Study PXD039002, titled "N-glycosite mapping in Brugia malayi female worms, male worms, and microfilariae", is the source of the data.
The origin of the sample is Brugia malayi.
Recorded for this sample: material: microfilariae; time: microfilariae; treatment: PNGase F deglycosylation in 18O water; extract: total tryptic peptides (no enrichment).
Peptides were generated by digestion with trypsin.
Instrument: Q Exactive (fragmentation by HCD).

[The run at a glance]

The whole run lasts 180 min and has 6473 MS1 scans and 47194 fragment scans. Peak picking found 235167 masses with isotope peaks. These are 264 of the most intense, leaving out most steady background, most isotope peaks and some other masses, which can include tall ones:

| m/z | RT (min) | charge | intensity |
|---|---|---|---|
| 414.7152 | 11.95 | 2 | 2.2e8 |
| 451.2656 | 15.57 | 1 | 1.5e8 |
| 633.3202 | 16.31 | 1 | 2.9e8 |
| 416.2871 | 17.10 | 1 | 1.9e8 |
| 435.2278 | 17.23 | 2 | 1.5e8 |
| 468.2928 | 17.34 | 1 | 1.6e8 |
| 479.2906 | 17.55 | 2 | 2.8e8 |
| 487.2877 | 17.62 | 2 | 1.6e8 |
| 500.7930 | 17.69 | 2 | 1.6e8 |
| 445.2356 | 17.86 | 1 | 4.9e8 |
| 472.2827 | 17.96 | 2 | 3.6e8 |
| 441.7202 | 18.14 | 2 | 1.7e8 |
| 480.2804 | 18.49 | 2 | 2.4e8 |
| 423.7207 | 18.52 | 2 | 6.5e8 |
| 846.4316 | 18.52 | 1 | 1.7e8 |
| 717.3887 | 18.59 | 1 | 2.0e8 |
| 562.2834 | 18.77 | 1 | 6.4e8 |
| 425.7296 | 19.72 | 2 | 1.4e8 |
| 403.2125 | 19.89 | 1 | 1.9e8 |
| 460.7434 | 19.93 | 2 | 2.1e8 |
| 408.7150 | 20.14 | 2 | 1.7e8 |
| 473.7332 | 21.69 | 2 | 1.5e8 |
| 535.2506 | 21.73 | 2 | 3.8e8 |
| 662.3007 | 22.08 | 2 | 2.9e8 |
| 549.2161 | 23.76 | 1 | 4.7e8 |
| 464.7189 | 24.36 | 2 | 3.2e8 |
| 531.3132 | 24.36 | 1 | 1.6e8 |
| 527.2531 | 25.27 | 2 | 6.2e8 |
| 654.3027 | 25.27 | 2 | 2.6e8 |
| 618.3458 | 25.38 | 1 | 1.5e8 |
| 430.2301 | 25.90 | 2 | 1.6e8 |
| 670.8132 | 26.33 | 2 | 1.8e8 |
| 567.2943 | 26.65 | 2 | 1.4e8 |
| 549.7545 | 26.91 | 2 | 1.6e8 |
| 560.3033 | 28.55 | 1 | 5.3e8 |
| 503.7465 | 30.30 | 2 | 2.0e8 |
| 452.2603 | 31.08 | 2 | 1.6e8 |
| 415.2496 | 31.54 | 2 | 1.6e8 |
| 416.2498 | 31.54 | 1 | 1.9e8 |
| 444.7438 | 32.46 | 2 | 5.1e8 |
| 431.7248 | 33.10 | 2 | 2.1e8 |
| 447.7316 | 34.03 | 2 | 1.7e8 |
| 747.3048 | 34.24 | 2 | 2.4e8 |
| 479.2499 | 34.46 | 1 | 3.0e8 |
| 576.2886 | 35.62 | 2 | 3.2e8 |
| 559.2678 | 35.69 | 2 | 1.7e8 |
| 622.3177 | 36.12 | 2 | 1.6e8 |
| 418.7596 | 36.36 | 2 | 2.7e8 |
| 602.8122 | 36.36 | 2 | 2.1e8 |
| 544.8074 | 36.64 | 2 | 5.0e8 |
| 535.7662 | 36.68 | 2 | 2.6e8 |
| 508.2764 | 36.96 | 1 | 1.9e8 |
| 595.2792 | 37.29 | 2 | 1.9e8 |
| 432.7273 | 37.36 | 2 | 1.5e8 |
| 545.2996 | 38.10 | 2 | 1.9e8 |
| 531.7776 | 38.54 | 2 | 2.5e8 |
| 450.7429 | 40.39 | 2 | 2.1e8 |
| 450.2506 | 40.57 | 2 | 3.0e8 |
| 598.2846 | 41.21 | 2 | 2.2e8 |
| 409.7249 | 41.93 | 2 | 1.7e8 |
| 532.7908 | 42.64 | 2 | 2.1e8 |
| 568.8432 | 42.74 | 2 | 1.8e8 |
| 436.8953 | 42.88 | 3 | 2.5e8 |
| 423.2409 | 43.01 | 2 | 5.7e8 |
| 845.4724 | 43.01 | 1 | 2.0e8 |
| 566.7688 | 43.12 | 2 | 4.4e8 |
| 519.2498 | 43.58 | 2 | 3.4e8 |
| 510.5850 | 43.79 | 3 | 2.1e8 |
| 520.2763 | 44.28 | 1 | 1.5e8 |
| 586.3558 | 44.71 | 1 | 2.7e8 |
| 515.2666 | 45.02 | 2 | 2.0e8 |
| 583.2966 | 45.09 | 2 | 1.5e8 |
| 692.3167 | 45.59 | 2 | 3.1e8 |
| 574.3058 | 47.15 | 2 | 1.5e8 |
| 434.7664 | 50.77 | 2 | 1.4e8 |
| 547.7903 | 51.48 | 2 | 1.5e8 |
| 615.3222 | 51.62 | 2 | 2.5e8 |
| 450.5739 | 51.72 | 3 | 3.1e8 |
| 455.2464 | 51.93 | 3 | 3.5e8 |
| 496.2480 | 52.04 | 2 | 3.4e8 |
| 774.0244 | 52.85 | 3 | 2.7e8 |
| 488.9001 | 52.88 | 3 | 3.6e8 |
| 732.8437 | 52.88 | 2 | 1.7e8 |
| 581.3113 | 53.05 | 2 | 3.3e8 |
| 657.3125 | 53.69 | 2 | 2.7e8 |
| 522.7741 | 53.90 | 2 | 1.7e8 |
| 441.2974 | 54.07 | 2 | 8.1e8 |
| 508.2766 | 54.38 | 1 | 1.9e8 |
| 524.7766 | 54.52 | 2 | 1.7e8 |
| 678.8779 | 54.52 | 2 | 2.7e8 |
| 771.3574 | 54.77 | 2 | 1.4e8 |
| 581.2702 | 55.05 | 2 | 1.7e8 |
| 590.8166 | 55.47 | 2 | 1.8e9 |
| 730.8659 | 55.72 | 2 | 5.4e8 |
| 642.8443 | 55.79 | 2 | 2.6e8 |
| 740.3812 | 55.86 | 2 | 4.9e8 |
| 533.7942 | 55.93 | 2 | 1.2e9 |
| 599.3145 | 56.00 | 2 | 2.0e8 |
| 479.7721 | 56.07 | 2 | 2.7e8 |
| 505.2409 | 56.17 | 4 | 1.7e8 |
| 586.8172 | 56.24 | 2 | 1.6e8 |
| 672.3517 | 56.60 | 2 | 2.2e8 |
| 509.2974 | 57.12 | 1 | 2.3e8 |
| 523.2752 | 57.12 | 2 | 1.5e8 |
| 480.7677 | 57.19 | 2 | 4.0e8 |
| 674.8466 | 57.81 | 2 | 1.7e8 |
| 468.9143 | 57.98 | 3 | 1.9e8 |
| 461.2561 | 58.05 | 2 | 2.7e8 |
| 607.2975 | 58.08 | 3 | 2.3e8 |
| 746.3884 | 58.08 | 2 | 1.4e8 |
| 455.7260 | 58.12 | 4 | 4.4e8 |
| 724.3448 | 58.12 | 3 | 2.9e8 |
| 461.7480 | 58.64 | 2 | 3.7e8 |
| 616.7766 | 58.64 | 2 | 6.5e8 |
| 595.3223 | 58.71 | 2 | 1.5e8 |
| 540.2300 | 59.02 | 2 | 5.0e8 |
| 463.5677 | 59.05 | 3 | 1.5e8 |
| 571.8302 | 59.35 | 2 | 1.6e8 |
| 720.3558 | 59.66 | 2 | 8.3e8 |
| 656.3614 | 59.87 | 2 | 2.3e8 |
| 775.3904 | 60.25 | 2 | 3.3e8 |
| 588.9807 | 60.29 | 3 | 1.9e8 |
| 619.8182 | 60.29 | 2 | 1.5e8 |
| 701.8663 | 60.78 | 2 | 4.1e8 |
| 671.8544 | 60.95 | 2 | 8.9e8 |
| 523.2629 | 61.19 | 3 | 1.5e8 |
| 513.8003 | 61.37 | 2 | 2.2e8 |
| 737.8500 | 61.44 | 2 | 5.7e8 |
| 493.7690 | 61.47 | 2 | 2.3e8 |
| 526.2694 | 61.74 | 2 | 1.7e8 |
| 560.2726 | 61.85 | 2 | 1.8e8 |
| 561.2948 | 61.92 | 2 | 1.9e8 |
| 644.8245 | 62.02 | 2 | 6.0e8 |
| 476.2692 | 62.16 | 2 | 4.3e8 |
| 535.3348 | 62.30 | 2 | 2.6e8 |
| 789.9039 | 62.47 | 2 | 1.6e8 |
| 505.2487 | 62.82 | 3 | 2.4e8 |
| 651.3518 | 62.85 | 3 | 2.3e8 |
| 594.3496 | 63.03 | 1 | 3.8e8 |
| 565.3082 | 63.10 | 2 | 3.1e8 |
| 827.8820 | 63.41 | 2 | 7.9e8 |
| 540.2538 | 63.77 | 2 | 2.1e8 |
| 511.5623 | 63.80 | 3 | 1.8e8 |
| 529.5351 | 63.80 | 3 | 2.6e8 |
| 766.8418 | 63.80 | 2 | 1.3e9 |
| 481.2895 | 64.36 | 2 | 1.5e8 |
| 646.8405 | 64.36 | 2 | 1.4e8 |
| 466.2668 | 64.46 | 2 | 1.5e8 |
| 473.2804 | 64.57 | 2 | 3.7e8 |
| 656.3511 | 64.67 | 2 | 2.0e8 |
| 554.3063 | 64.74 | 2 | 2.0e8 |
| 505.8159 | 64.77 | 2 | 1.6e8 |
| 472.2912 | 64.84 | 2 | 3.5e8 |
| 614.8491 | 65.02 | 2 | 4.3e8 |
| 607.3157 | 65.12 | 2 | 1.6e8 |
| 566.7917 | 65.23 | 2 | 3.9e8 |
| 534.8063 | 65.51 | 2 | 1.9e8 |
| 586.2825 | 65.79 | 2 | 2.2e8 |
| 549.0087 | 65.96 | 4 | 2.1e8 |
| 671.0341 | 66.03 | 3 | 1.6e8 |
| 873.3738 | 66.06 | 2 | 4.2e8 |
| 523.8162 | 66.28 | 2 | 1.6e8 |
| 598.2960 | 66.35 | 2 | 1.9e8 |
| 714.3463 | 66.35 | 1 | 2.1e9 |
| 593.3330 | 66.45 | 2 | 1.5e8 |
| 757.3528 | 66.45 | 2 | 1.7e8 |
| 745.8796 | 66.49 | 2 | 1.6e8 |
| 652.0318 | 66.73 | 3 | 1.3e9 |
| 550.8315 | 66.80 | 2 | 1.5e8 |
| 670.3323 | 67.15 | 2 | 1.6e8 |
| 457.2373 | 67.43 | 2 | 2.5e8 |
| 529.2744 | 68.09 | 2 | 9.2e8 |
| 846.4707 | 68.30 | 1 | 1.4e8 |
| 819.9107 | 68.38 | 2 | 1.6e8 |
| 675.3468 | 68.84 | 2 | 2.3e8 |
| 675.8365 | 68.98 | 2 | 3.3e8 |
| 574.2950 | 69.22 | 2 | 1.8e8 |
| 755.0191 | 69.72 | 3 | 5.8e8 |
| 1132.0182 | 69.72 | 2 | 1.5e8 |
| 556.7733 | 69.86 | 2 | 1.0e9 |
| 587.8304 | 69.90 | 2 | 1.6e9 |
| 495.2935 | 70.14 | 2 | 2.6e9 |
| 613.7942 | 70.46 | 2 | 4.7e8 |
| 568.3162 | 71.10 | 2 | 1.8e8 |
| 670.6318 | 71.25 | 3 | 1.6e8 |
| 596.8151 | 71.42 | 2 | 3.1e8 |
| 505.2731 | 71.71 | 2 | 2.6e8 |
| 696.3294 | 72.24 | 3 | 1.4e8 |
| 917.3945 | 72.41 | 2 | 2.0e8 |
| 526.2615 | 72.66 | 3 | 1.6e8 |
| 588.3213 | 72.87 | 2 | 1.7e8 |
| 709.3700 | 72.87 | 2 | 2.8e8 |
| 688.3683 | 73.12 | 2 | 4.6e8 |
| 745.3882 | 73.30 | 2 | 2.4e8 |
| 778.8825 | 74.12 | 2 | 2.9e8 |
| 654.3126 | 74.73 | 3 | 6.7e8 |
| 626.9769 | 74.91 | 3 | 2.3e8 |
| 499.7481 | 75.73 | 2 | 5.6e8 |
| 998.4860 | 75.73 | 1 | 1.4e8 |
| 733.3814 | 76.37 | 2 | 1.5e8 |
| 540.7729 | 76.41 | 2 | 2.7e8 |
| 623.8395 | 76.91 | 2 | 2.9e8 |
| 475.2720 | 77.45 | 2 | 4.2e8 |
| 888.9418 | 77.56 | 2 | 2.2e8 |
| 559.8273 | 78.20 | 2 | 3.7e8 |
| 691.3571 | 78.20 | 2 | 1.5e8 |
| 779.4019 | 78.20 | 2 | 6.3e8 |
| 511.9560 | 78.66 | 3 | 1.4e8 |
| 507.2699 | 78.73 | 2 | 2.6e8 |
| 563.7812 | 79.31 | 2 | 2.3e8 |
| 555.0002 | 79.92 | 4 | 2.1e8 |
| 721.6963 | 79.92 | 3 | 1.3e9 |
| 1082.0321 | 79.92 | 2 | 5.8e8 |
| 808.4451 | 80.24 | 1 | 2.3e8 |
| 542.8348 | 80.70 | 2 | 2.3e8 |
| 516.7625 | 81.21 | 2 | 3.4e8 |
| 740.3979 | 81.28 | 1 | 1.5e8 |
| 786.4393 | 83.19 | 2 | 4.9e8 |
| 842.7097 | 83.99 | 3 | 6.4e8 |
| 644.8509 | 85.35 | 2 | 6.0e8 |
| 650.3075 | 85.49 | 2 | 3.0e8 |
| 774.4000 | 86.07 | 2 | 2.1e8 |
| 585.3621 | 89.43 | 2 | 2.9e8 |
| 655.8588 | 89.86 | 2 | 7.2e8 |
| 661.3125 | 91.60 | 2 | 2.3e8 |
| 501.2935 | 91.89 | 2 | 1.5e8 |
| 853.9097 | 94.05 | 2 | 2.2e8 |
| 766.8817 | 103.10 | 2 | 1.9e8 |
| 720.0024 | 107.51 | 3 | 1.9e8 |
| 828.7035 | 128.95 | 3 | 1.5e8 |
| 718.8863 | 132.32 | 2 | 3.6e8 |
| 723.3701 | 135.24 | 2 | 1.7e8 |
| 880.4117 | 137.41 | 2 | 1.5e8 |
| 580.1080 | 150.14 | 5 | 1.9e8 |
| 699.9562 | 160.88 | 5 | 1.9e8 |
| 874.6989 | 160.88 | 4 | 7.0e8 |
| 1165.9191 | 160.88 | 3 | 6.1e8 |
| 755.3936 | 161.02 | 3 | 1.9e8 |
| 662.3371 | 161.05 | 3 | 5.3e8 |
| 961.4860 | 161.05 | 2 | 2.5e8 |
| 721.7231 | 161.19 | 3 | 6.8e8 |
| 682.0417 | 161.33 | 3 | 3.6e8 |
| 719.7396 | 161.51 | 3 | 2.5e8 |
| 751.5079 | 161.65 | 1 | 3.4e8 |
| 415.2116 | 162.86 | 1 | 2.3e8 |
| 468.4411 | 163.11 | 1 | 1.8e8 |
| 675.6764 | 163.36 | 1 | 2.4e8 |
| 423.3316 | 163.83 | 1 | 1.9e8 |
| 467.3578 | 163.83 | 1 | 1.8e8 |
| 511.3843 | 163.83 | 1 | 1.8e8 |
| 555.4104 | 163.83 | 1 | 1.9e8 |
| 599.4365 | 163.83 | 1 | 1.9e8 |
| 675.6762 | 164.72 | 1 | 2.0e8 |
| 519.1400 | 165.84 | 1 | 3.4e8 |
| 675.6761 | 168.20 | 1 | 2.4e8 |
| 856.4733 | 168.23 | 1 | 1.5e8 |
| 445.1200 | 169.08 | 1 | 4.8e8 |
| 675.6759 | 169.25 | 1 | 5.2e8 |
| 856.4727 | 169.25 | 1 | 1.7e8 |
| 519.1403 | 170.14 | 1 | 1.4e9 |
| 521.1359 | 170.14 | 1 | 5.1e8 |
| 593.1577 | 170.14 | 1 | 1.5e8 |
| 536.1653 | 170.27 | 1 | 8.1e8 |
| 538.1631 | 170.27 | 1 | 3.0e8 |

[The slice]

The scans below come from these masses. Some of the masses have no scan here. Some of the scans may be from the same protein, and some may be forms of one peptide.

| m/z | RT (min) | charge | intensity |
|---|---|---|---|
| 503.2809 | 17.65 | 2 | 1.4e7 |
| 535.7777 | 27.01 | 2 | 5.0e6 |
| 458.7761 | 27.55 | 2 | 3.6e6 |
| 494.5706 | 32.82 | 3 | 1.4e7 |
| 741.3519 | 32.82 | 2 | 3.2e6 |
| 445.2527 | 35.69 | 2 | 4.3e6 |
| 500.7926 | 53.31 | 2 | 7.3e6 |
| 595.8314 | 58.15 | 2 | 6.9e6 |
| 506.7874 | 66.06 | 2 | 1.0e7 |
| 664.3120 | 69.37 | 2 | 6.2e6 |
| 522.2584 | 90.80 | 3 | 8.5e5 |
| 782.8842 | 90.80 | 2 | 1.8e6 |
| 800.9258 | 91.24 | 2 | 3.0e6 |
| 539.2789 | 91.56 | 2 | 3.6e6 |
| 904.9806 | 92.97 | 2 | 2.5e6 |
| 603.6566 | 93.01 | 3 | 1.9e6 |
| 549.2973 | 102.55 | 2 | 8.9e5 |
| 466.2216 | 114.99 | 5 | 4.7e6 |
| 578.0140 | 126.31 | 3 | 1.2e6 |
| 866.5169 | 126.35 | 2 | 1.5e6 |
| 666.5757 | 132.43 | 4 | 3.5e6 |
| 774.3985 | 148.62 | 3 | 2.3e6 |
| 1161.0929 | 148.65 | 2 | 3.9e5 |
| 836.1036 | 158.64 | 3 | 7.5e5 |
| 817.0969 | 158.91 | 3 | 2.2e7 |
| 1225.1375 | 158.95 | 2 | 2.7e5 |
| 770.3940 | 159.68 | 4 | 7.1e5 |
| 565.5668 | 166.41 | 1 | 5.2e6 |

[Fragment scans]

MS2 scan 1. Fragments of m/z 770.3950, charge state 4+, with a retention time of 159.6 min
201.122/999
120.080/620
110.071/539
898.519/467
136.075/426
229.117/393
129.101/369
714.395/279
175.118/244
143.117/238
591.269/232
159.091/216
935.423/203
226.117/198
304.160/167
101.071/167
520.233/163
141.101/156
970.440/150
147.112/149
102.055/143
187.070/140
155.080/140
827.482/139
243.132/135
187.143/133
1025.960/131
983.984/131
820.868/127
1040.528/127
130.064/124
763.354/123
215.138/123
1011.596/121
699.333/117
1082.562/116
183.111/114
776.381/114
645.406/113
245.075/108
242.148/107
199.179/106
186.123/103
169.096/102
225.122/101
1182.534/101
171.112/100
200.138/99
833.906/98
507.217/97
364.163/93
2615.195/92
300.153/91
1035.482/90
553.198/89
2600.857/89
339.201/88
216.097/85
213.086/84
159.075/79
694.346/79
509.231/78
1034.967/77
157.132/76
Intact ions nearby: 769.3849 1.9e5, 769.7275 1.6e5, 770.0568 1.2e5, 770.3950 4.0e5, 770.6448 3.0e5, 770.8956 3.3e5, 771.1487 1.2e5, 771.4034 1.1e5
Best candidate: KLETELLAIQADLDETLNEYK(cam)ASEER, 75% / other, 25%
Labelled peaks:
ion	m/z
imm. Q	101.071
imm. E	102.055
imm. Y	136.075
y(1)	175.118
int(ADL)	300.153
y(2)	304.160
y(4)	520.233
y(5)	591.269
b(6)	714.395
y(12)++	763.354
y(6)	776.381
y(13)++	820.868
b(7)	827.482
b(8)	898.519
y(16)++	970.440
b(9)	1011.596
y(17)-NH3++	1025.960
y(9)	1182.534

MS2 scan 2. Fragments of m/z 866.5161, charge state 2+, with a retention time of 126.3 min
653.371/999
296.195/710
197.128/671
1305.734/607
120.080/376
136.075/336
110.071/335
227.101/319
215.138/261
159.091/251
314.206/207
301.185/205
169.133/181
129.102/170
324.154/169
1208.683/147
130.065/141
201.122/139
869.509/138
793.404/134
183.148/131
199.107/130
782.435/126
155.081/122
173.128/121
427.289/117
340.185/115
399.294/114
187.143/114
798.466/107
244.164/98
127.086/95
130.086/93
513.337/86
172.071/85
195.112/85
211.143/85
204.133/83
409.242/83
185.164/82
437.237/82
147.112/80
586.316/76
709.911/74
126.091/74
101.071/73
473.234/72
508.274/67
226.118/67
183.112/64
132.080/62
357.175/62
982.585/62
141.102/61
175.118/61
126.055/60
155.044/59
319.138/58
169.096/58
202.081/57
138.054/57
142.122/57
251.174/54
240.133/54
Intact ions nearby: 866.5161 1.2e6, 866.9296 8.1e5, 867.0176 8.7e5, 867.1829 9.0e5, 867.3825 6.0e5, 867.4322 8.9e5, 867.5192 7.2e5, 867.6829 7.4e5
Best candidate: LTVLPPEIAGLDLVGPK, 99%
Labelled peaks:
ion	m/z
int(GP-CO)	127.086
y(1)-H2O	129.102
y(1)-NH3	130.086
y(1)	147.112
int(GP)	155.081
int(TV-CO)	173.128
int(TV-H2O)	183.112
int(LP-CO)	183.148
a(2)	187.143
int(PP)	195.112
b(2)-H2O	197.128
int(PE-CO)	199.107
int(TV)	201.122
int(LP)	211.143
b(2)	215.138
int(PE)	227.101
y(2)	244.164
b(3)-H2O	296.195
y(3)	301.185
b(3)	314.206
int(PPE)	324.154
int(PEI)	340.185
int(AGLD)	357.175
a(4)	399.294
b(4)	427.289
int(LPPE)	437.237
int(PPEIA)	508.274
y(5)	513.337
y(13)++	653.371
y(14)++	709.911
y(8)	798.466
y(9)	869.509
y(10)	982.585
y(12)	1208.683
y(13)	1305.734

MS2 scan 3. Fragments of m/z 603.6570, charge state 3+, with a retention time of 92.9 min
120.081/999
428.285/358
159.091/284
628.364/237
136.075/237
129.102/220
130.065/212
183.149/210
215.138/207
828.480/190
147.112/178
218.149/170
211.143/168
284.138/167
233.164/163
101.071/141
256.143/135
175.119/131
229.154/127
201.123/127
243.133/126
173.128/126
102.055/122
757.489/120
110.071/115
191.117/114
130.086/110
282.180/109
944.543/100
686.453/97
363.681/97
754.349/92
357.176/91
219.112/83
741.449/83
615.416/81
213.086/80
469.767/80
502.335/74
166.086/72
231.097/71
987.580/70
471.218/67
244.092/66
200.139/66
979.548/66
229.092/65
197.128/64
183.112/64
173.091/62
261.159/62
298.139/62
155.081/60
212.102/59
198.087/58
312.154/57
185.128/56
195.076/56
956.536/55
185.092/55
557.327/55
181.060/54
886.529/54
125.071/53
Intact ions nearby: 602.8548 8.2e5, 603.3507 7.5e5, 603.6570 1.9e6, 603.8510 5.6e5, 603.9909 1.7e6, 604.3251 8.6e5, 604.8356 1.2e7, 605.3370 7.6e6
Best candidate: LENNPWVQSLAEPLAK, 99%
Labelled peaks:
ion	m/z
imm. Q	101.071
imm. E	102.055
y(1)-H2O	129.102
y(1)-NH3	130.086
y(1)	147.112
imm. W	159.091
y(2)-H2O	200.139
y(2)-NH3	201.123
a(2)	215.138
y(2)	218.149
b(2)	243.133
int(PLA)	282.180
int(AEP)	298.139
b(3)	357.176
y(4)	428.285
y(9)-H2O++	469.767
b(4)	471.218
y(5)	557.327
y(6)	628.364
y(7)	741.449
b(6)	754.349
y(8)	828.480
y(9)	956.536

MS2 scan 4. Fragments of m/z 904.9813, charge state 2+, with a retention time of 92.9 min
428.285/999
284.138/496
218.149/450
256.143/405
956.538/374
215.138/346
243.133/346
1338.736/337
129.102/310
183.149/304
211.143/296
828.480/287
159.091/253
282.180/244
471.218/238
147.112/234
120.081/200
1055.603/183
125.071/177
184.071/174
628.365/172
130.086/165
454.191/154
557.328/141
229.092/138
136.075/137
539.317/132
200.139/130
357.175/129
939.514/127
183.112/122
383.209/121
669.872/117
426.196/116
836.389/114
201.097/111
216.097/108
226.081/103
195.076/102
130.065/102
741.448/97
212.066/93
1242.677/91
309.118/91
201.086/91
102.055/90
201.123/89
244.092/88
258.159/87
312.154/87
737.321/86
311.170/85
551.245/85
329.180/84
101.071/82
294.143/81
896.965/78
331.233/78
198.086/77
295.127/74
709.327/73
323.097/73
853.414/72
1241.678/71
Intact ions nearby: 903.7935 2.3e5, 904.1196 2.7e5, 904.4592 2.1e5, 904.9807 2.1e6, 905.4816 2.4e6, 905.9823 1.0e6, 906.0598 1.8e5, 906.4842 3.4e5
The same neutral mass as scan 3, in a different charge state and at about the same time. Recurring here: scan 3's y(1), y(2), y(4), y(5), y(6), y(7), y(8) and y(9).
Best candidate: LENNPWVQSLAEPLAK, 99%
Labelled peaks:
ion	m/z
imm. Q	101.071
imm. E	102.055
y(1)-H2O	129.102
y(1)-NH3	130.086
y(1)	147.112
imm. W	159.091
int(PL-CO)	183.149
int(QS-H2O)	198.086
y(2)-H2O	200.139
int(AE)	201.086
int(NN-CO)	201.097
y(2)-NH3	201.123
int(PL)	211.143
a(2)	215.138
int(QS)	216.097
y(2)	218.149
int(EN-H2O)	226.081
int(NN)	229.092
b(2)	243.133
int(EN)	244.092
int(PW-CO)	256.143
int(PLA)	282.180
int(PW)	284.138
a(3)	329.180
y(3)	331.233
b(3)	357.175
int(PWV)	383.209
y(4)	428.285
b(4)-NH3	454.191
b(4)	471.218
y(5)-H2O	539.317
b(5)-NH3	551.245
y(5)	557.328
y(6)	628.365
y(12)++	669.872
b(6)-NH3	737.321
y(7)	741.448
y(8)	828.480
b(7)-NH3	836.389
b(7)	853.414
y(9)-NH3	939.514
y(9)	956.538
y(10)	1055.603
y(11)	1241.678
y(11) isotope	1242.677
y(12)	1338.736

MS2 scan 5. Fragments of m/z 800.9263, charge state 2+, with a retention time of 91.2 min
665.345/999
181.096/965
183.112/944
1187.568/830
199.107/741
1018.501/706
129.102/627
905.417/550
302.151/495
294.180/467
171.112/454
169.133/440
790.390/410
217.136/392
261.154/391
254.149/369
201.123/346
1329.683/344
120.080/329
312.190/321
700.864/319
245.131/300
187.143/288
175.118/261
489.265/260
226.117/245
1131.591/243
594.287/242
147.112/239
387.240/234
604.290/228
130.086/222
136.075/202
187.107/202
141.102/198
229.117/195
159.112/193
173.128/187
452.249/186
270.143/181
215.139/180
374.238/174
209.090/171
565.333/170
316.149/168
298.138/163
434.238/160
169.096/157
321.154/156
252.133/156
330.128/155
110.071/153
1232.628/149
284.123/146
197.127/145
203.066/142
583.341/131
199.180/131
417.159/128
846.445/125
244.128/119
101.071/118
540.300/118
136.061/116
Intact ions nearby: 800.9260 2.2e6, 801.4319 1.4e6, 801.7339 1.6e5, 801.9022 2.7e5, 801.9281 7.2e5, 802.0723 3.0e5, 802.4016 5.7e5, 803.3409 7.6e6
Best candidate: LSAPTILDSVDDLNK, 99%
Labelled peaks:
ion	m/z
y(1)-H2O	129.102
y(1)-NH3	130.086
y(1)	147.112
a(2)	173.128
b(2)-H2O	183.112
b(2)	201.123
y(2)-NH3	244.128
int(APT-H2O)	252.133
b(3)-H2O	254.149
y(2)	261.154
int(APT)	270.143
int(PTI-H2O)	294.180
int(LDS-H2O)	298.138
int(PTI)	312.190
int(LDS)	316.149
int(VDD)	330.128
y(3)	374.238
int(DSVD)	417.159
b(5)-H2O	452.249
y(4)	489.265
int(PTILD)	540.300
b(6)-H2O	565.333
b(6)	583.341
y(5)	604.290
y(12)++	665.345
y(13)++	700.864
y(7)	790.390
y(8)	905.417
y(9)	1018.501
y(10)	1131.591
y(11)	1232.628
y(12)	1329.683

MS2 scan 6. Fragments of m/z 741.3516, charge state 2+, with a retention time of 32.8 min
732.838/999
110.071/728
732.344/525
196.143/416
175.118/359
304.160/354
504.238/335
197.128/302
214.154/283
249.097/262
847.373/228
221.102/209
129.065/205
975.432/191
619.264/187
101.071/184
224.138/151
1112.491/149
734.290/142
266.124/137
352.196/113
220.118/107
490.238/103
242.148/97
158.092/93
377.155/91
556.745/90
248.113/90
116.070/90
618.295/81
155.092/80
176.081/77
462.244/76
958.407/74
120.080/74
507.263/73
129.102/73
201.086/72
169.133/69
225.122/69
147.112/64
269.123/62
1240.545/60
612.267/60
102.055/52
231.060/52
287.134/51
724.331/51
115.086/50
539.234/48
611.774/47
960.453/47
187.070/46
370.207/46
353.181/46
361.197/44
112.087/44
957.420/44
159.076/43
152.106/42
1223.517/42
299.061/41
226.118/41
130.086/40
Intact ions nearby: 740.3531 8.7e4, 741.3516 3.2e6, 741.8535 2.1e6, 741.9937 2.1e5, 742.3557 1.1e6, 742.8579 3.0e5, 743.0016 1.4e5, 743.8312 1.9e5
Best candidate: QIQHQLDDAEER, 99%
Labelled peaks:
ion	m/z
a(1)	101.071
imm. E	102.055
imm. H	110.071
imm. R-NH3	112.087
y(1)-NH3	158.092
int(DA-CO)	159.076
y(1)	175.118
int(DA)	187.070
int(AE)	201.086
a(2)	214.154
b(2)-H2O	224.138
b(2)-NH3	225.122
int(DD)	231.060
b(2)	242.148
int(QH)	266.124
y(2)-NH3	287.134
y(2)	304.160
b(3)-H2O	352.196
b(3)-NH3	353.181
b(3)	370.207
b(4)-NH3	490.238
y(4)	504.238
b(4)	507.263
y(9)++	556.745
y(10)-H2O++	611.774
y(10)-NH3++	612.267
b(5)-NH3	618.295
y(5)	619.264
precursor-H2O++	732.344
precursor-NH3++	732.838
y(6)	734.290
y(7)	847.373
y(8)-H2O	957.420
y(8)-NH3	958.407
b(8)-H2O	960.453
y(8)	975.432
y(9)	1112.491
y(10)-NH3	1223.517
y(10)	1240.545

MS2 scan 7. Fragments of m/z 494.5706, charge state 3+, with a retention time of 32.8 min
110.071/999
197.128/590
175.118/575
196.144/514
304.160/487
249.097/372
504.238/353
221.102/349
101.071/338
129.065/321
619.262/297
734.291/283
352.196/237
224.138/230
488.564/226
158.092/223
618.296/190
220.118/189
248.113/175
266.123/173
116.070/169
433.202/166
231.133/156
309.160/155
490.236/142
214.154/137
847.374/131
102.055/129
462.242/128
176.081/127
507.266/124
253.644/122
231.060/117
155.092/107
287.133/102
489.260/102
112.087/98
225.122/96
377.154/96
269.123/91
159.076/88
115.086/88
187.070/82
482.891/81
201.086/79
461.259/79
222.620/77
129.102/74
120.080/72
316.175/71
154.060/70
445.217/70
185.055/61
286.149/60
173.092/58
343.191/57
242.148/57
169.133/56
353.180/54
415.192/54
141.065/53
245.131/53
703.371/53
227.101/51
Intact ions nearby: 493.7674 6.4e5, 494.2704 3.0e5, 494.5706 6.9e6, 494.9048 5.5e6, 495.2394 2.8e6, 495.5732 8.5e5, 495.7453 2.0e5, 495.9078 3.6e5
Same neutral mass as scan 6, in a different charge state and at about the same time. Shared peaks include that scan's b(2), b(4), y(1), y(2), y(4), y(5), y(6) and y(7).
Best candidate: QIQHQLDDAEER, 99%
Labelled peaks:
ion	m/z
a(1)	101.071
imm. E	102.055
imm. H	110.071
imm. R-NH3	112.087
y(1)-NH3	158.092
int(DA-CO)	159.076
int(AE-CO)	173.092
y(1)	175.118
int(DA)	187.070
int(AE)	201.086
a(2)	214.154
b(2)-H2O	224.138
b(2)-NH3	225.122
int(DD)	231.060
b(2)	242.148
b(4)-H2O++	245.131
int(QH)	266.123
y(2)-H2O	286.149
y(2)-NH3	287.133
y(2)	304.160
b(5)-H2O++	309.160
b(3)-H2O	352.196
b(3)-NH3	353.180
y(3)-H2O	415.192
y(3)	433.202
precursor-H2O+++	488.564
b(4)-NH3	490.236
y(4)	504.238
b(4)	507.266
b(5)-NH3	618.296
y(5)	619.262
y(6)	734.291
y(7)	847.374

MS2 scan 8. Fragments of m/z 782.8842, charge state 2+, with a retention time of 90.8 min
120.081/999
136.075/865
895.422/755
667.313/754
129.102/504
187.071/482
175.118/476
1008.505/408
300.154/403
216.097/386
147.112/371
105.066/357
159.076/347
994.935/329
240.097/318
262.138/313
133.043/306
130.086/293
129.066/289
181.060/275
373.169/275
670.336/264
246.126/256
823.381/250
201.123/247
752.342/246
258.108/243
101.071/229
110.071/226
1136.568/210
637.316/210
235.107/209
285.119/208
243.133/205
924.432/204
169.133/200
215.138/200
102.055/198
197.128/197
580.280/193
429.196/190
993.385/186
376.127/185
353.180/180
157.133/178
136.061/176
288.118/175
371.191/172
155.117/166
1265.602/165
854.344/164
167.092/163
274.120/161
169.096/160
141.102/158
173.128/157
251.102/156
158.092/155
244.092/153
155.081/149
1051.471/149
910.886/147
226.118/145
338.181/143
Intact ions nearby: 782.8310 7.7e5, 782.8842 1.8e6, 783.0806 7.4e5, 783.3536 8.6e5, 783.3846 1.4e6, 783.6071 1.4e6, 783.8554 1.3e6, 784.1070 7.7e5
Best candidate: DAIEQLIDSGNAYR, 99%
Labelled peaks:
ion	m/z
imm. Q	101.071
imm. E	102.055
imm. Y	136.075
y(1)-NH3	158.092
a(2)	159.076
y(1)	175.118
b(2)	187.071
b(3)	300.154
y(2)	338.181
int(IEQ-H2O)	353.180
int(IEQ)	371.191
int(IDSG)	373.169
b(4)	429.196
y(5)	580.280
y(6)	667.313
b(6)	670.336
y(8)	895.422
y(9)	1008.505
y(10)	1136.568
y(11)	1265.602

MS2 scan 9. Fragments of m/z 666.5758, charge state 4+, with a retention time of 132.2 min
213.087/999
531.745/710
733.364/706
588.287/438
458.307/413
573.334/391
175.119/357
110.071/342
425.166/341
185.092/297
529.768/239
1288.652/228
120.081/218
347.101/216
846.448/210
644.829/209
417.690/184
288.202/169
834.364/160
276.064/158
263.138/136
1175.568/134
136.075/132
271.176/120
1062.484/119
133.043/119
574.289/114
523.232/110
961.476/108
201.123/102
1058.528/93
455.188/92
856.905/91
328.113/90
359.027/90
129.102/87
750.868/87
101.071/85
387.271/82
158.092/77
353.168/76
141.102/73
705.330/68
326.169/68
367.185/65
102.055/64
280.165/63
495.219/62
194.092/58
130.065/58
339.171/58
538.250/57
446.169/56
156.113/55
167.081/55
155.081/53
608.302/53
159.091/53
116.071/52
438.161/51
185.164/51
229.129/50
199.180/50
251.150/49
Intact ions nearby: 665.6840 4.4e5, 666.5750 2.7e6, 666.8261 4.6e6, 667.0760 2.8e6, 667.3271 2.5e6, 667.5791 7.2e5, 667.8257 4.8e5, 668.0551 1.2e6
Best candidate: no confident match

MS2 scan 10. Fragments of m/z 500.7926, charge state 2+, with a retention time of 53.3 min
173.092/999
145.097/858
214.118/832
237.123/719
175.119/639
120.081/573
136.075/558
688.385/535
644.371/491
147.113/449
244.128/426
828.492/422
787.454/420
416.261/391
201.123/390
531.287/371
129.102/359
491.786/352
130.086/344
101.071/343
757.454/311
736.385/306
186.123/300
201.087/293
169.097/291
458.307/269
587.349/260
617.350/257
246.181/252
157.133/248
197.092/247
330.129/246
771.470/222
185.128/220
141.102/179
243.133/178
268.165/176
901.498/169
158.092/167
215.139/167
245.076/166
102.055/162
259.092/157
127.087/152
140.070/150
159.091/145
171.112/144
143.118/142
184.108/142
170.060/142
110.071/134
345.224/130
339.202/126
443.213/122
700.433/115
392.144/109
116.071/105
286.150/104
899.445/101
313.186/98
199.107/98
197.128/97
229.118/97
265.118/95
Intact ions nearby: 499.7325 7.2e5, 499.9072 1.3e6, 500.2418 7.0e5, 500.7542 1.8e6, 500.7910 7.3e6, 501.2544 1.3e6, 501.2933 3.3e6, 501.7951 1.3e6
Best candidate: TAALIDIQR, 99%
Labelled peaks:
ion	m/z
imm. Q	101.071
a(2)	145.097
y(1)-NH3	158.092
b(2)	173.092
y(1)	175.119
b(3)	244.128
y(2)-NH3	286.150
b(4)-H2O	339.202
y(3)	416.261
precursor-H2O++	491.786
y(4)	531.287
y(5)	644.371
y(6)	757.454
y(7)	828.492

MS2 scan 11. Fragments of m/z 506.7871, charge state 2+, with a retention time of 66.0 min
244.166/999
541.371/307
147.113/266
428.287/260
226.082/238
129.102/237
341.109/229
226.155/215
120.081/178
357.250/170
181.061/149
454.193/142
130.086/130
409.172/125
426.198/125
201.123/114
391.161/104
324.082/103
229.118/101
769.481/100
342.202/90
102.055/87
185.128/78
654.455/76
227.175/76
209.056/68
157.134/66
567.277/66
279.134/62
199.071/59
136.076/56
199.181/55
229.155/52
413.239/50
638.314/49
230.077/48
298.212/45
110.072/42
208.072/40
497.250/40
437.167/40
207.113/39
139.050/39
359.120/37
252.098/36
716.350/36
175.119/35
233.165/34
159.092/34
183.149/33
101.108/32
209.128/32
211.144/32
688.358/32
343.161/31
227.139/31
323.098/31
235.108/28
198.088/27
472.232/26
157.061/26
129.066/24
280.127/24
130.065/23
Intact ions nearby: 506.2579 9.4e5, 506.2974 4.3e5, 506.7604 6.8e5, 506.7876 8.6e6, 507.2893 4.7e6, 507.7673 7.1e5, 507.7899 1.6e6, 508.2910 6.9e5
Best candidate: ENDLLALPK, 99%
Labelled peaks:
ion	m/z
imm. K	101.108
a(1)	102.055
y(1)-H2O	129.102
y(1)-NH3	130.086
y(1)	147.113
int(LA-CO)	157.134
int(LP-CO)	183.149
int(LA)	185.128
int(LL-CO)	199.181
int(DL-CO)	201.123
int(LP)	211.144
b(2)-H2O	226.082
y(2)-H2O	226.155
y(2)-NH3	227.139
int(LL)	227.175
int(DL)	229.118
int(ND)	230.077
y(2)	244.166
int(LLA)	298.212
b(3)-H2O	341.109
int(DLL)	342.202
int(NDL)	343.161
y(3)	357.250
b(3)	359.120
int(DLLA)	413.239
y(4)	428.287
b(4)-H2O	454.193
y(5)	541.371
b(5)-H2O	567.277
b(6)-H2O	638.314
y(6)	654.455
y(7)	769.481

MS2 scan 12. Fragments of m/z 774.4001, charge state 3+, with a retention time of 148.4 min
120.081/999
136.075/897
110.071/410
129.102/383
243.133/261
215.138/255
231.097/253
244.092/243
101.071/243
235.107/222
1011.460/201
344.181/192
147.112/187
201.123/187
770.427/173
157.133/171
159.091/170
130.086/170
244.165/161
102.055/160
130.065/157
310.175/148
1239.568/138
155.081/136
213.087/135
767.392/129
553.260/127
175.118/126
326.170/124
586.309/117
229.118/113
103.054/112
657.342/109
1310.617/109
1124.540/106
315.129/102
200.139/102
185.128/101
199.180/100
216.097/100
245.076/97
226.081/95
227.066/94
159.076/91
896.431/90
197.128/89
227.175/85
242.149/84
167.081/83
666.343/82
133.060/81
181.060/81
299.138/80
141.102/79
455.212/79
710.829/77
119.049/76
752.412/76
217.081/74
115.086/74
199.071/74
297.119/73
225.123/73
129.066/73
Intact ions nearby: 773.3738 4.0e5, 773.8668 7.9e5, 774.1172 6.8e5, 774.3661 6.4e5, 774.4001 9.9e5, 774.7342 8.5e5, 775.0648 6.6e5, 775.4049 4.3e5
Best candidate: LETELLAIQADLDETLNEYK, 99%
Labelled peaks:
ion	m/z
imm. Q	101.071
imm. E	102.055
y(1)-H2O	129.102
y(1)-NH3	130.086
imm. Y	136.075
y(1)	147.112
a(2)	215.138
b(2)-H2O	225.123
b(2)	243.133
y(2)	310.175
int(QAD)	315.129
b(3)-H2O	326.170
b(3)	344.181
b(4)-H2O	455.212
y(4)	553.260
b(5)	586.309
y(5)	666.343
y(12)-H2O++	710.829
b(7)-H2O	752.412
y(6)	767.392
b(7)	770.427
y(7)	896.431
y(8)	1011.460
y(9)	1124.540
y(10)	1239.568
y(11)	1310.617

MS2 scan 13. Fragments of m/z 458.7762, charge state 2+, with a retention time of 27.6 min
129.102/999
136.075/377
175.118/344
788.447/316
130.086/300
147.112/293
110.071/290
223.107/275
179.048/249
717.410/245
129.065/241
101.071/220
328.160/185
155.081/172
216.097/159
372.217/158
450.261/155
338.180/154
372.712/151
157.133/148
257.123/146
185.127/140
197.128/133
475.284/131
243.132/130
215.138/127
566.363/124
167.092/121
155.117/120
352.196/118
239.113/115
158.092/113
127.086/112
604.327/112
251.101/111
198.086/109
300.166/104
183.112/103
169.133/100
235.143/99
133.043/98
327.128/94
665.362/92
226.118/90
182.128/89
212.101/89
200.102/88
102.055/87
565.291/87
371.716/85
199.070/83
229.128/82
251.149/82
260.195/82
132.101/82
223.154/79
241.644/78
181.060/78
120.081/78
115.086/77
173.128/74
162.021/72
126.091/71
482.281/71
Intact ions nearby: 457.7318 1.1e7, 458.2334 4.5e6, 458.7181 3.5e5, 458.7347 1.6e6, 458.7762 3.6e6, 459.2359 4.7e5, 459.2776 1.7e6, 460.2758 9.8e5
Best candidate: KALESQLK, 99%
Labelled peaks:
ion	m/z
imm. Q	101.071
imm. E	102.055
y(1)-H2O	129.102
y(1)-NH3	130.086
y(1)	147.112
b(2)-H2O	182.128
b(2)-NH3	183.112
y(2)	260.195
precursor-NH3++	450.261
y(4)	475.284
y(5)	604.327
y(6)	717.410
y(7)	788.447

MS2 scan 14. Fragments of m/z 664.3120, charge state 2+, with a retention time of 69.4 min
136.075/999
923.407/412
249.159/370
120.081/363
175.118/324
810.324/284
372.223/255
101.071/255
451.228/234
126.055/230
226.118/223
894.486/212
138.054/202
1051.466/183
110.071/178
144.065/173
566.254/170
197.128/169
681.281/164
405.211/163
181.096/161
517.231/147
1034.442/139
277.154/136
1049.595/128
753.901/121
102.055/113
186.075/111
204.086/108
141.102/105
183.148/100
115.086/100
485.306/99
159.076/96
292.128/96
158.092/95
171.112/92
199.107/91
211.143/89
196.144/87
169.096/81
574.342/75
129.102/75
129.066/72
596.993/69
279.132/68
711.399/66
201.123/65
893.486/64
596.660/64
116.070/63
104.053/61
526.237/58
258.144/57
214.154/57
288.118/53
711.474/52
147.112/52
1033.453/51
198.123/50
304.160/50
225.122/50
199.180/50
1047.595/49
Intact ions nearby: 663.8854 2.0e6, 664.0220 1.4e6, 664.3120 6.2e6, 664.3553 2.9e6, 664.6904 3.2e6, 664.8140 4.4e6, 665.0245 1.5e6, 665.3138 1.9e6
Best candidate: LYQLEDDFER, 99%
Labelled peaks:
ion	m/z
imm. Q	101.071
imm. E	102.055
imm. F	120.081
imm. Y	136.075
y(1)-NH3	158.092
y(1)	175.118
a(2)	249.159
b(2)	277.154
int(YQ)	292.128
y(2)	304.160
b(3)	405.211
y(3)	451.228
y(8)-H2O++	517.231
y(8)++	526.237
y(4)	566.254
y(5)	681.281
y(6)	810.324
y(7)	923.407
y(8)-H2O	1033.453
y(8)-NH3	1034.442
y(8)	1051.466

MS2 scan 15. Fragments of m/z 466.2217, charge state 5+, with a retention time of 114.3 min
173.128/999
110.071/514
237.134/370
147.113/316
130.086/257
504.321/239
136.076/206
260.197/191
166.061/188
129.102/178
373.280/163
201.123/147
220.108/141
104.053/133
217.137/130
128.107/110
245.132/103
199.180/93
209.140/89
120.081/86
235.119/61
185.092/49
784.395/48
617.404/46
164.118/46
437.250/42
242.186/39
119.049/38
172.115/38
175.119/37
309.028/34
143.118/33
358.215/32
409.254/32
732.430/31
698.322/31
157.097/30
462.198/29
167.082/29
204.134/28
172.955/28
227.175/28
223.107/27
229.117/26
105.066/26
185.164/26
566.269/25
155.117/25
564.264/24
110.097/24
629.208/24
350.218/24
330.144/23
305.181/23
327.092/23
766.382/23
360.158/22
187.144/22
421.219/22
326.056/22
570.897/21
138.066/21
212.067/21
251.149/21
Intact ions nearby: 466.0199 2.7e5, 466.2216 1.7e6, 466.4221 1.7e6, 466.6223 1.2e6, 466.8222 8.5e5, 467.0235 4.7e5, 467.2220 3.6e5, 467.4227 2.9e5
Best candidate: none found

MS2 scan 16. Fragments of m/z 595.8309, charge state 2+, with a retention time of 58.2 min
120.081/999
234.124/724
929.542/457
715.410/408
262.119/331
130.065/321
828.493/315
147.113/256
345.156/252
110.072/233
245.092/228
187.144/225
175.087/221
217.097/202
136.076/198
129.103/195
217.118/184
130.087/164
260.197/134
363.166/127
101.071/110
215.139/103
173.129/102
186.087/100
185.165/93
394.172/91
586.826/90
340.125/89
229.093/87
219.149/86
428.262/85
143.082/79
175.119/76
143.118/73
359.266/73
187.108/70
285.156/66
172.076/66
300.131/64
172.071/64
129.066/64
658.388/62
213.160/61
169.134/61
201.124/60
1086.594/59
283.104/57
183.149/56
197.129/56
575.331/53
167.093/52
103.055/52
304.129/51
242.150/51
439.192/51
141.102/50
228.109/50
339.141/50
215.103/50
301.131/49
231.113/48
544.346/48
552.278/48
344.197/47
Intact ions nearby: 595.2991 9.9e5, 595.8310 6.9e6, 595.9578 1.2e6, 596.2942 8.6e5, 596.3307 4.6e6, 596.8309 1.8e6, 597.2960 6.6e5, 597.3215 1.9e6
Best candidate: unassigned

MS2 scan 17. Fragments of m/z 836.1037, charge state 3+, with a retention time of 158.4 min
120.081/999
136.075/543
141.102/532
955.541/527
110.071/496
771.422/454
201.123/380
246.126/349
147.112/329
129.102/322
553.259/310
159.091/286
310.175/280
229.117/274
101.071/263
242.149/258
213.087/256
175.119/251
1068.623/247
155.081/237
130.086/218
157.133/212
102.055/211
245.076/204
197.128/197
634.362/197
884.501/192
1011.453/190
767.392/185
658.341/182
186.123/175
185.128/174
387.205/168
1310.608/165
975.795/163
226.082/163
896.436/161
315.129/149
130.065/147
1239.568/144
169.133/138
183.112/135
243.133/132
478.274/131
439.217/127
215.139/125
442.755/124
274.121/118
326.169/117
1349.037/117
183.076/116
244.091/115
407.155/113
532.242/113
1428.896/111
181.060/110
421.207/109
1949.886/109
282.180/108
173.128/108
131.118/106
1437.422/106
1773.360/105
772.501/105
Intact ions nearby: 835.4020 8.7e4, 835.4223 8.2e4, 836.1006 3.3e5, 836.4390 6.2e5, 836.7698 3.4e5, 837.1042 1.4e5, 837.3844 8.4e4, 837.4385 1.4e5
Against scan 12, this peptide measures about 185.11 Da heavier. Recurring here: that scan's y(1), y(2), y(4), y(6), y(7), y(8), y(10) and y(11). Shifted by that mass: that scan's b(5) to 771.422 (b(6) here), b(7) to 955.541 (b(8) here).
Best candidate: (cam)-KLETELLAIQADLDETLNEYK, 55% / K(cam)LETELLAIQADLDETLNEYK, 35%
The peaks do not settle the modification site.
Labelled peaks for the first candidate:
ion	m/z
imm. Q	101.071
imm. E	102.055
y(1)-H2O	129.102
y(1)-NH3	130.086
imm. Y	136.075
b(2)-H2O++	141.102
y(1)	147.112
int(LA-CO)	157.133
int(LA)	185.128
b(1)	186.123
int(TL-H2O)	197.128
int(DL-CO)	201.123
int(TL)	215.139
int(NE-H2O)	226.082
int(DL)	229.117
int(IQ)	242.149
int(LE)	243.133
int(NE)	244.091
int(DE)	245.076
b(2)-NH3	282.180
y(2)	310.175
int(QAD)	315.129
int(NEY)	407.155
y(3)-H2O	421.207
y(3)	439.217
b(7)++	442.755
b(8)++	478.274
y(4)	553.259
b(11)++	634.362
b(5)	658.341
y(6)	767.392
b(6)	771.422
b(7)	884.501
y(7)	896.436
b(8)	955.541
y(8)	1011.453
b(9)	1068.623
y(10)	1239.568
y(11)	1310.608

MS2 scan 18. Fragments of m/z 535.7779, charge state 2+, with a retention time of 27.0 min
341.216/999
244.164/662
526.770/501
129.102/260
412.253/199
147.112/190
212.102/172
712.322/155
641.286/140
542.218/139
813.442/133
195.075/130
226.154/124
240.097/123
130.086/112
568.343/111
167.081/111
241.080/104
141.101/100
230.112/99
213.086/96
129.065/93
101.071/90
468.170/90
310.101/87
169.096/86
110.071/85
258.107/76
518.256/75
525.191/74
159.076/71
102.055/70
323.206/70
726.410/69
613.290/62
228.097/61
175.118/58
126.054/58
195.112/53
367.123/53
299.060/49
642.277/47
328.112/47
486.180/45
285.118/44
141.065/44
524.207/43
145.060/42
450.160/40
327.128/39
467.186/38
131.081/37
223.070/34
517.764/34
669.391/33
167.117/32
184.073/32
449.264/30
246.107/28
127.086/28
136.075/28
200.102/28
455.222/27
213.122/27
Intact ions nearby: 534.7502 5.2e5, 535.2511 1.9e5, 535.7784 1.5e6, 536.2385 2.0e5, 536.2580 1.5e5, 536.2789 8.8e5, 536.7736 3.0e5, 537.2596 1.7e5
Best candidate: QESGTGVAPPK, 99%
Labelled peaks:
ion	m/z
a(1)	101.071
imm. E	102.055
y(1)-H2O	129.102
y(1)-NH3	130.086
int(GT-CO)	131.081
int(GT-H2O)	141.065
int(AP-CO)	141.101
int(SG)	145.060
y(1)	147.112
int(GT)	159.076
int(PP-CO)	167.117
int(AP)	169.096
int(PP)	195.112
y(2)-H2O	226.154
int(SGT-H2O)	228.097
a(2)	230.112
b(2)-H2O	240.097
b(2)-NH3	241.080
y(2)	244.164
int(SGT)	246.107
b(2)	258.107
y(3)-H2O	323.206
b(3)-H2O	327.128
b(3)-NH3	328.112
y(3)	341.216
y(4)	412.253
b(5)-NH3	486.180
precursor-H2O++	526.770
b(6)-H2O	542.218
y(6)	568.343
b(7)-H2O	641.286
y(7)	669.391
b(8)-H2O	712.322
y(8)	726.410
y(9)	813.442

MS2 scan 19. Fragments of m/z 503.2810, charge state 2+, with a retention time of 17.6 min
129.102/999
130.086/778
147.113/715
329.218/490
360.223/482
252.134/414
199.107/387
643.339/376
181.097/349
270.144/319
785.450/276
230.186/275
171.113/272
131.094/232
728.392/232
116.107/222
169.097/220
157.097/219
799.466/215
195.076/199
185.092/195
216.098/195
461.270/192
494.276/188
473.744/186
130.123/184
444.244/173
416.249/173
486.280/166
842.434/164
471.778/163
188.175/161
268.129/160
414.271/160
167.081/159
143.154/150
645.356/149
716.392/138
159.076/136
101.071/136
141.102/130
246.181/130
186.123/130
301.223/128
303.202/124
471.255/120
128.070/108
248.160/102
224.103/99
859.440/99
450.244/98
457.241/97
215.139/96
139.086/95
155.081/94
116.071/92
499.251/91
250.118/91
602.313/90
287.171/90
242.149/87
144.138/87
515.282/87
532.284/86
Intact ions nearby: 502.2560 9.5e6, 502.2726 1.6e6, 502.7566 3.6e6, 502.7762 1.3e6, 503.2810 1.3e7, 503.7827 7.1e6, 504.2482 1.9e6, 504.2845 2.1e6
Best candidate: no reliable match

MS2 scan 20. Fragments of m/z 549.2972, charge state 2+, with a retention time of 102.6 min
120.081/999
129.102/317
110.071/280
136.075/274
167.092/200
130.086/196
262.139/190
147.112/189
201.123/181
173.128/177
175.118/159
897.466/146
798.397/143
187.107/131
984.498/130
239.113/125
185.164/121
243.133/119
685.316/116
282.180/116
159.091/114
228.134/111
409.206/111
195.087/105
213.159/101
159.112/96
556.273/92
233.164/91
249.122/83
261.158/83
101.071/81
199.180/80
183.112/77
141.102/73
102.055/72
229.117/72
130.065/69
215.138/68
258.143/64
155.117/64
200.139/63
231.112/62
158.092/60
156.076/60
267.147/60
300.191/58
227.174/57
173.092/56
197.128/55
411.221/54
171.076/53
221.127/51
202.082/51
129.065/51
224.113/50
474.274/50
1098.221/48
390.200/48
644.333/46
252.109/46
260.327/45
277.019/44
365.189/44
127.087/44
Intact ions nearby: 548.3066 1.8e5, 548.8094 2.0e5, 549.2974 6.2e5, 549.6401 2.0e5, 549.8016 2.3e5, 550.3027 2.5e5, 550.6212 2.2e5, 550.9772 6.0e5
Best candidate: LSVLEFFDK, 99%
Labelled peaks:
ion	m/z
imm. E	102.055
imm. F	120.081
y(1)-H2O	129.102
y(1)-NH3	130.086
y(1)	147.112
int(SV-CO)	159.112
a(2)	173.128
b(2)-H2O	183.112
int(VL-CO)	185.164
int(SV)	187.107
b(2)	201.123
int(VL)	213.159
int(LE-CO)	215.138
int(LE)	243.133
y(2)	262.139
b(3)-H2O	282.180
b(3)	300.191
int(LEF)	390.200
y(3)	409.206
y(4)	556.273
y(5)	685.316
y(6)	798.397
y(7)	897.466
y(8)	984.498

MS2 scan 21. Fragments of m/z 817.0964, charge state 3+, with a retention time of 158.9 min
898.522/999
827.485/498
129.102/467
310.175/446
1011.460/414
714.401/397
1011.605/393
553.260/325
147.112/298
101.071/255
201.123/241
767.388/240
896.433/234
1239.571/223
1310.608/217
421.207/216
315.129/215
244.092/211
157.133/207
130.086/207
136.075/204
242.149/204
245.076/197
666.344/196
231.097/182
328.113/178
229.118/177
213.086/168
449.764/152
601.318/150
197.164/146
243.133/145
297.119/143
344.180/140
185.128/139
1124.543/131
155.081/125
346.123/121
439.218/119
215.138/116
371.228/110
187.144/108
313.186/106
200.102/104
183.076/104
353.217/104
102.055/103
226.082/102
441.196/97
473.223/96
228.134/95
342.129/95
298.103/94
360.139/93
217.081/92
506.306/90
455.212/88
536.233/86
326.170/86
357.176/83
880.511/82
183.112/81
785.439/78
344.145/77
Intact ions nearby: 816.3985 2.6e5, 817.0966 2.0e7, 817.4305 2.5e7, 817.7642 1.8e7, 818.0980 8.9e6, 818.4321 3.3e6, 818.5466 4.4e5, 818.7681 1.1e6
Compared with scan 12, the neutral mass is about 128.09 Da heavier. Shared peaks include scan 12's y(4), y(5), y(6), y(7), y(8), y(9), y(10) and y(11). Shifted by that mass: scan 12's b(2) to 371.228 (b(3) here), b(5) to 714.401 (b(6) here), b(7) to 898.522 (b(8) here).
Best candidate: KLETELLAIQADLDETLNEYK, 99%
Labelled peaks:
ion	m/z
imm. Q	101.071
imm. E	102.055
y(1)-H2O	129.102
y(1)-NH3	130.086
imm. Y	136.075
y(1)	147.112
int(LA-CO)	157.133
int(LA)	185.128
int(TL-CO)	187.144
int(QA)	200.102
int(DL-CO)	201.123
int(ET-H2O)	213.086
int(TL)	215.138
int(DE-CO)	217.081
int(NE-H2O)	226.082
int(LN)	228.134
int(DL)	229.118
int(ET)	231.097
int(IQ)	242.149
int(LE)	243.133
int(NE)	244.092
int(DE)	245.076
y(2)	310.175
int(AIQ)	313.186
int(QAD)	315.129
int(LET-H2O)	326.170
int(DET-H2O)	328.113
int(ETE-H2O)	342.129
int(DLD)	344.145
int(LET)	344.180
int(DET)	346.123
b(3)-H2O	353.217
int(LNE)	357.176
int(ETE)	360.139
b(3)	371.228
y(3)-H2O	421.207
y(3)	439.218
b(8)++	449.764
int(LETE)	473.223
b(9)++	506.306
y(4)-NH3	536.233
y(4)	553.260
b(5)	601.318
y(5)	666.344
b(6)	714.401
y(6)	767.388
b(7)	827.485
b(8)-H2O	880.511
y(7)	896.433
b(8)	898.522
y(8)	1011.460
b(9)	1011.605
y(9)	1124.543
y(10)	1239.571
y(11)	1310.608

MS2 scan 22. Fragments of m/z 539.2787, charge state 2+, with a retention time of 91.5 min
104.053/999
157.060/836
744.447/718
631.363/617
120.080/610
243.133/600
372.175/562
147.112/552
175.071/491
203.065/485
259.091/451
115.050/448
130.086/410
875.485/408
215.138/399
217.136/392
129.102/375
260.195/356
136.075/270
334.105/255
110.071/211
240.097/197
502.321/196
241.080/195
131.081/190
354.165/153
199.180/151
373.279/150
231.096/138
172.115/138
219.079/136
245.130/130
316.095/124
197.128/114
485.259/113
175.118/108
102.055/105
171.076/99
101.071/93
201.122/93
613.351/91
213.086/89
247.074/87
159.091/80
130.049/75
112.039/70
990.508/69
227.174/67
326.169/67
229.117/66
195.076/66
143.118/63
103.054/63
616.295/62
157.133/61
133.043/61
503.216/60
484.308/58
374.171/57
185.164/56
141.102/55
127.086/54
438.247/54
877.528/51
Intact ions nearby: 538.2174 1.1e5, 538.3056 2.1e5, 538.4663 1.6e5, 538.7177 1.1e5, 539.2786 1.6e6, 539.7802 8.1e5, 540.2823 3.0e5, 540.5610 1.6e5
Best candidate: SDMLEELLK, 99%
Labelled peaks:
ion	m/z
imm. E	102.055
imm. M	104.053
y(1)-H2O	129.102
y(1)-NH3	130.086
y(1)	147.112
a(2)	175.071
int(LL-CO)	199.180
b(2)	203.065
int(LE-CO)	215.138
int(ML-CO)	217.136
int(DM-CO)	219.079
int(LL)	227.174
int(EE-CO)	231.096
int(EE-H2O)	241.080
int(LE)	243.133
int(ML)	245.130
int(DM)	247.074
int(EE)	259.091
y(2)	260.195
b(3)-H2O	316.095
b(3)	334.105
int(LEE-H2O)	354.165
int(LEE)	372.175
y(3)	373.279
int(MLE)	374.171
y(7)++	438.247
y(4)-H2O	484.308
int(LEEL)	485.259
y(4)	502.321
int(MLEE)	503.216
y(5)-H2O	613.351
y(5)	631.363
y(6)	744.447
y(7)	875.485
y(8)	990.508

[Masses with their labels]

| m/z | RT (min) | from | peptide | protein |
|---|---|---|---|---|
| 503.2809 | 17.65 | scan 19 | unassigned | - |
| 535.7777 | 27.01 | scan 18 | QESGTGVAPPK | Bma-rsu-1 |
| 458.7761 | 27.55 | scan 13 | KALESQLK | bma-unc-54.2 |
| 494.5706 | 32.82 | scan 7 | QIQHQLDDAEER | bma-unc-54.2 |
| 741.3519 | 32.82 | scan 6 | QIQHQLDDAEER | bma-unc-54.2 |
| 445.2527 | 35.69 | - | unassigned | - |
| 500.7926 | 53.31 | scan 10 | TAALIDIQR | bma-pho-8 |
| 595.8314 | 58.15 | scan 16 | unassigned | - |
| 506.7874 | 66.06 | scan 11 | ENDLLALPK | Bma-rsu-1 |
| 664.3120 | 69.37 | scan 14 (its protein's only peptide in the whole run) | LYQLEDDFER | Bma-mff-2 (rests on one peptide) |
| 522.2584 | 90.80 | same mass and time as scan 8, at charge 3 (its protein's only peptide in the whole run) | DAIEQLIDSGNAYR | Bma-ears-2 (rests on one peptide) |
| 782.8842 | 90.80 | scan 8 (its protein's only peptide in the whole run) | DAIEQLIDSGNAYR | Bma-ears-2 (rests on one peptide) |
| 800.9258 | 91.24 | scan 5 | LSAPTILDSVDDLNK | bma-pho-8 |
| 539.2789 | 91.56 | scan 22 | SDMLEELLK | Bm3903 (A0A0H5SHN4) |
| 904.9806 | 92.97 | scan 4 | LENNPWVQSLAEPLAK | Bma-rsu-1 |
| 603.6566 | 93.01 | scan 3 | LENNPWVQSLAEPLAK | Bma-rsu-1 |
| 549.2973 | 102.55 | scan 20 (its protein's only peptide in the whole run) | LSVLEFFDK | BMA-LIN-35, isoform f (A0A8L7SZ97) (rests on one peptide) |
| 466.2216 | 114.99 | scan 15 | unassigned | - |
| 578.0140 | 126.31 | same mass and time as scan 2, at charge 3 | LTVLPPEIAGLDLVGPK | Bma-rsu-1 |
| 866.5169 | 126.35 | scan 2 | LTVLPPEIAGLDLVGPK | Bma-rsu-1 |
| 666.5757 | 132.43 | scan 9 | unassigned | - |
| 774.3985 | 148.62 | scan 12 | LETELLAIQADLDETLNEYK | bma-unc-54.2 |
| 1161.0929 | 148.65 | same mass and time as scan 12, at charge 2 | LETELLAIQADLDETLNEYK | bma-unc-54.2 |
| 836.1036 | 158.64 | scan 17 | (cam)-KLETELLAIQADLDETLNEYK (site uncertain) | bma-unc-54.2 |
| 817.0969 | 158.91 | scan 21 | KLETELLAIQADLDETLNEYK | bma-unc-54.2 |
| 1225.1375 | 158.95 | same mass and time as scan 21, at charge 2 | KLETELLAIQADLDETLNEYK | bma-unc-54.2 |
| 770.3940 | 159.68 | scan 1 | KLETELLAIQADLDETLNEYK(cam)ASEER (uncertain) | bma-unc-54.2, if the peptide is right |
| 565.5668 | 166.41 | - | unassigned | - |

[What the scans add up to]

- Scans 2, 3, 4, 11 and 18: 4 peptides of BMA-RSU-1 (Bma-rsu-1, A0A1I9G0Z3). These scans cover residues 168-176, 194-210, 215-230 and 251-261 of its 278 residues.
- Scans 5 and 10: 2 peptides of Bm7075 (bma-pho-8, A0A0K0JQU1). These scans cover residues 204-212 and 364-378 of its 424 residues.
- Scans 6, 7, 12, 13, 17 and 21: 4 peptides of BMA-UNC-54 (bma-unc-54.2, A0A0K0JD94). These scans cover residues 1736-1756, 1791-1798 and 1905-1916 of its 1957 residues. Scan 1 may belong here too.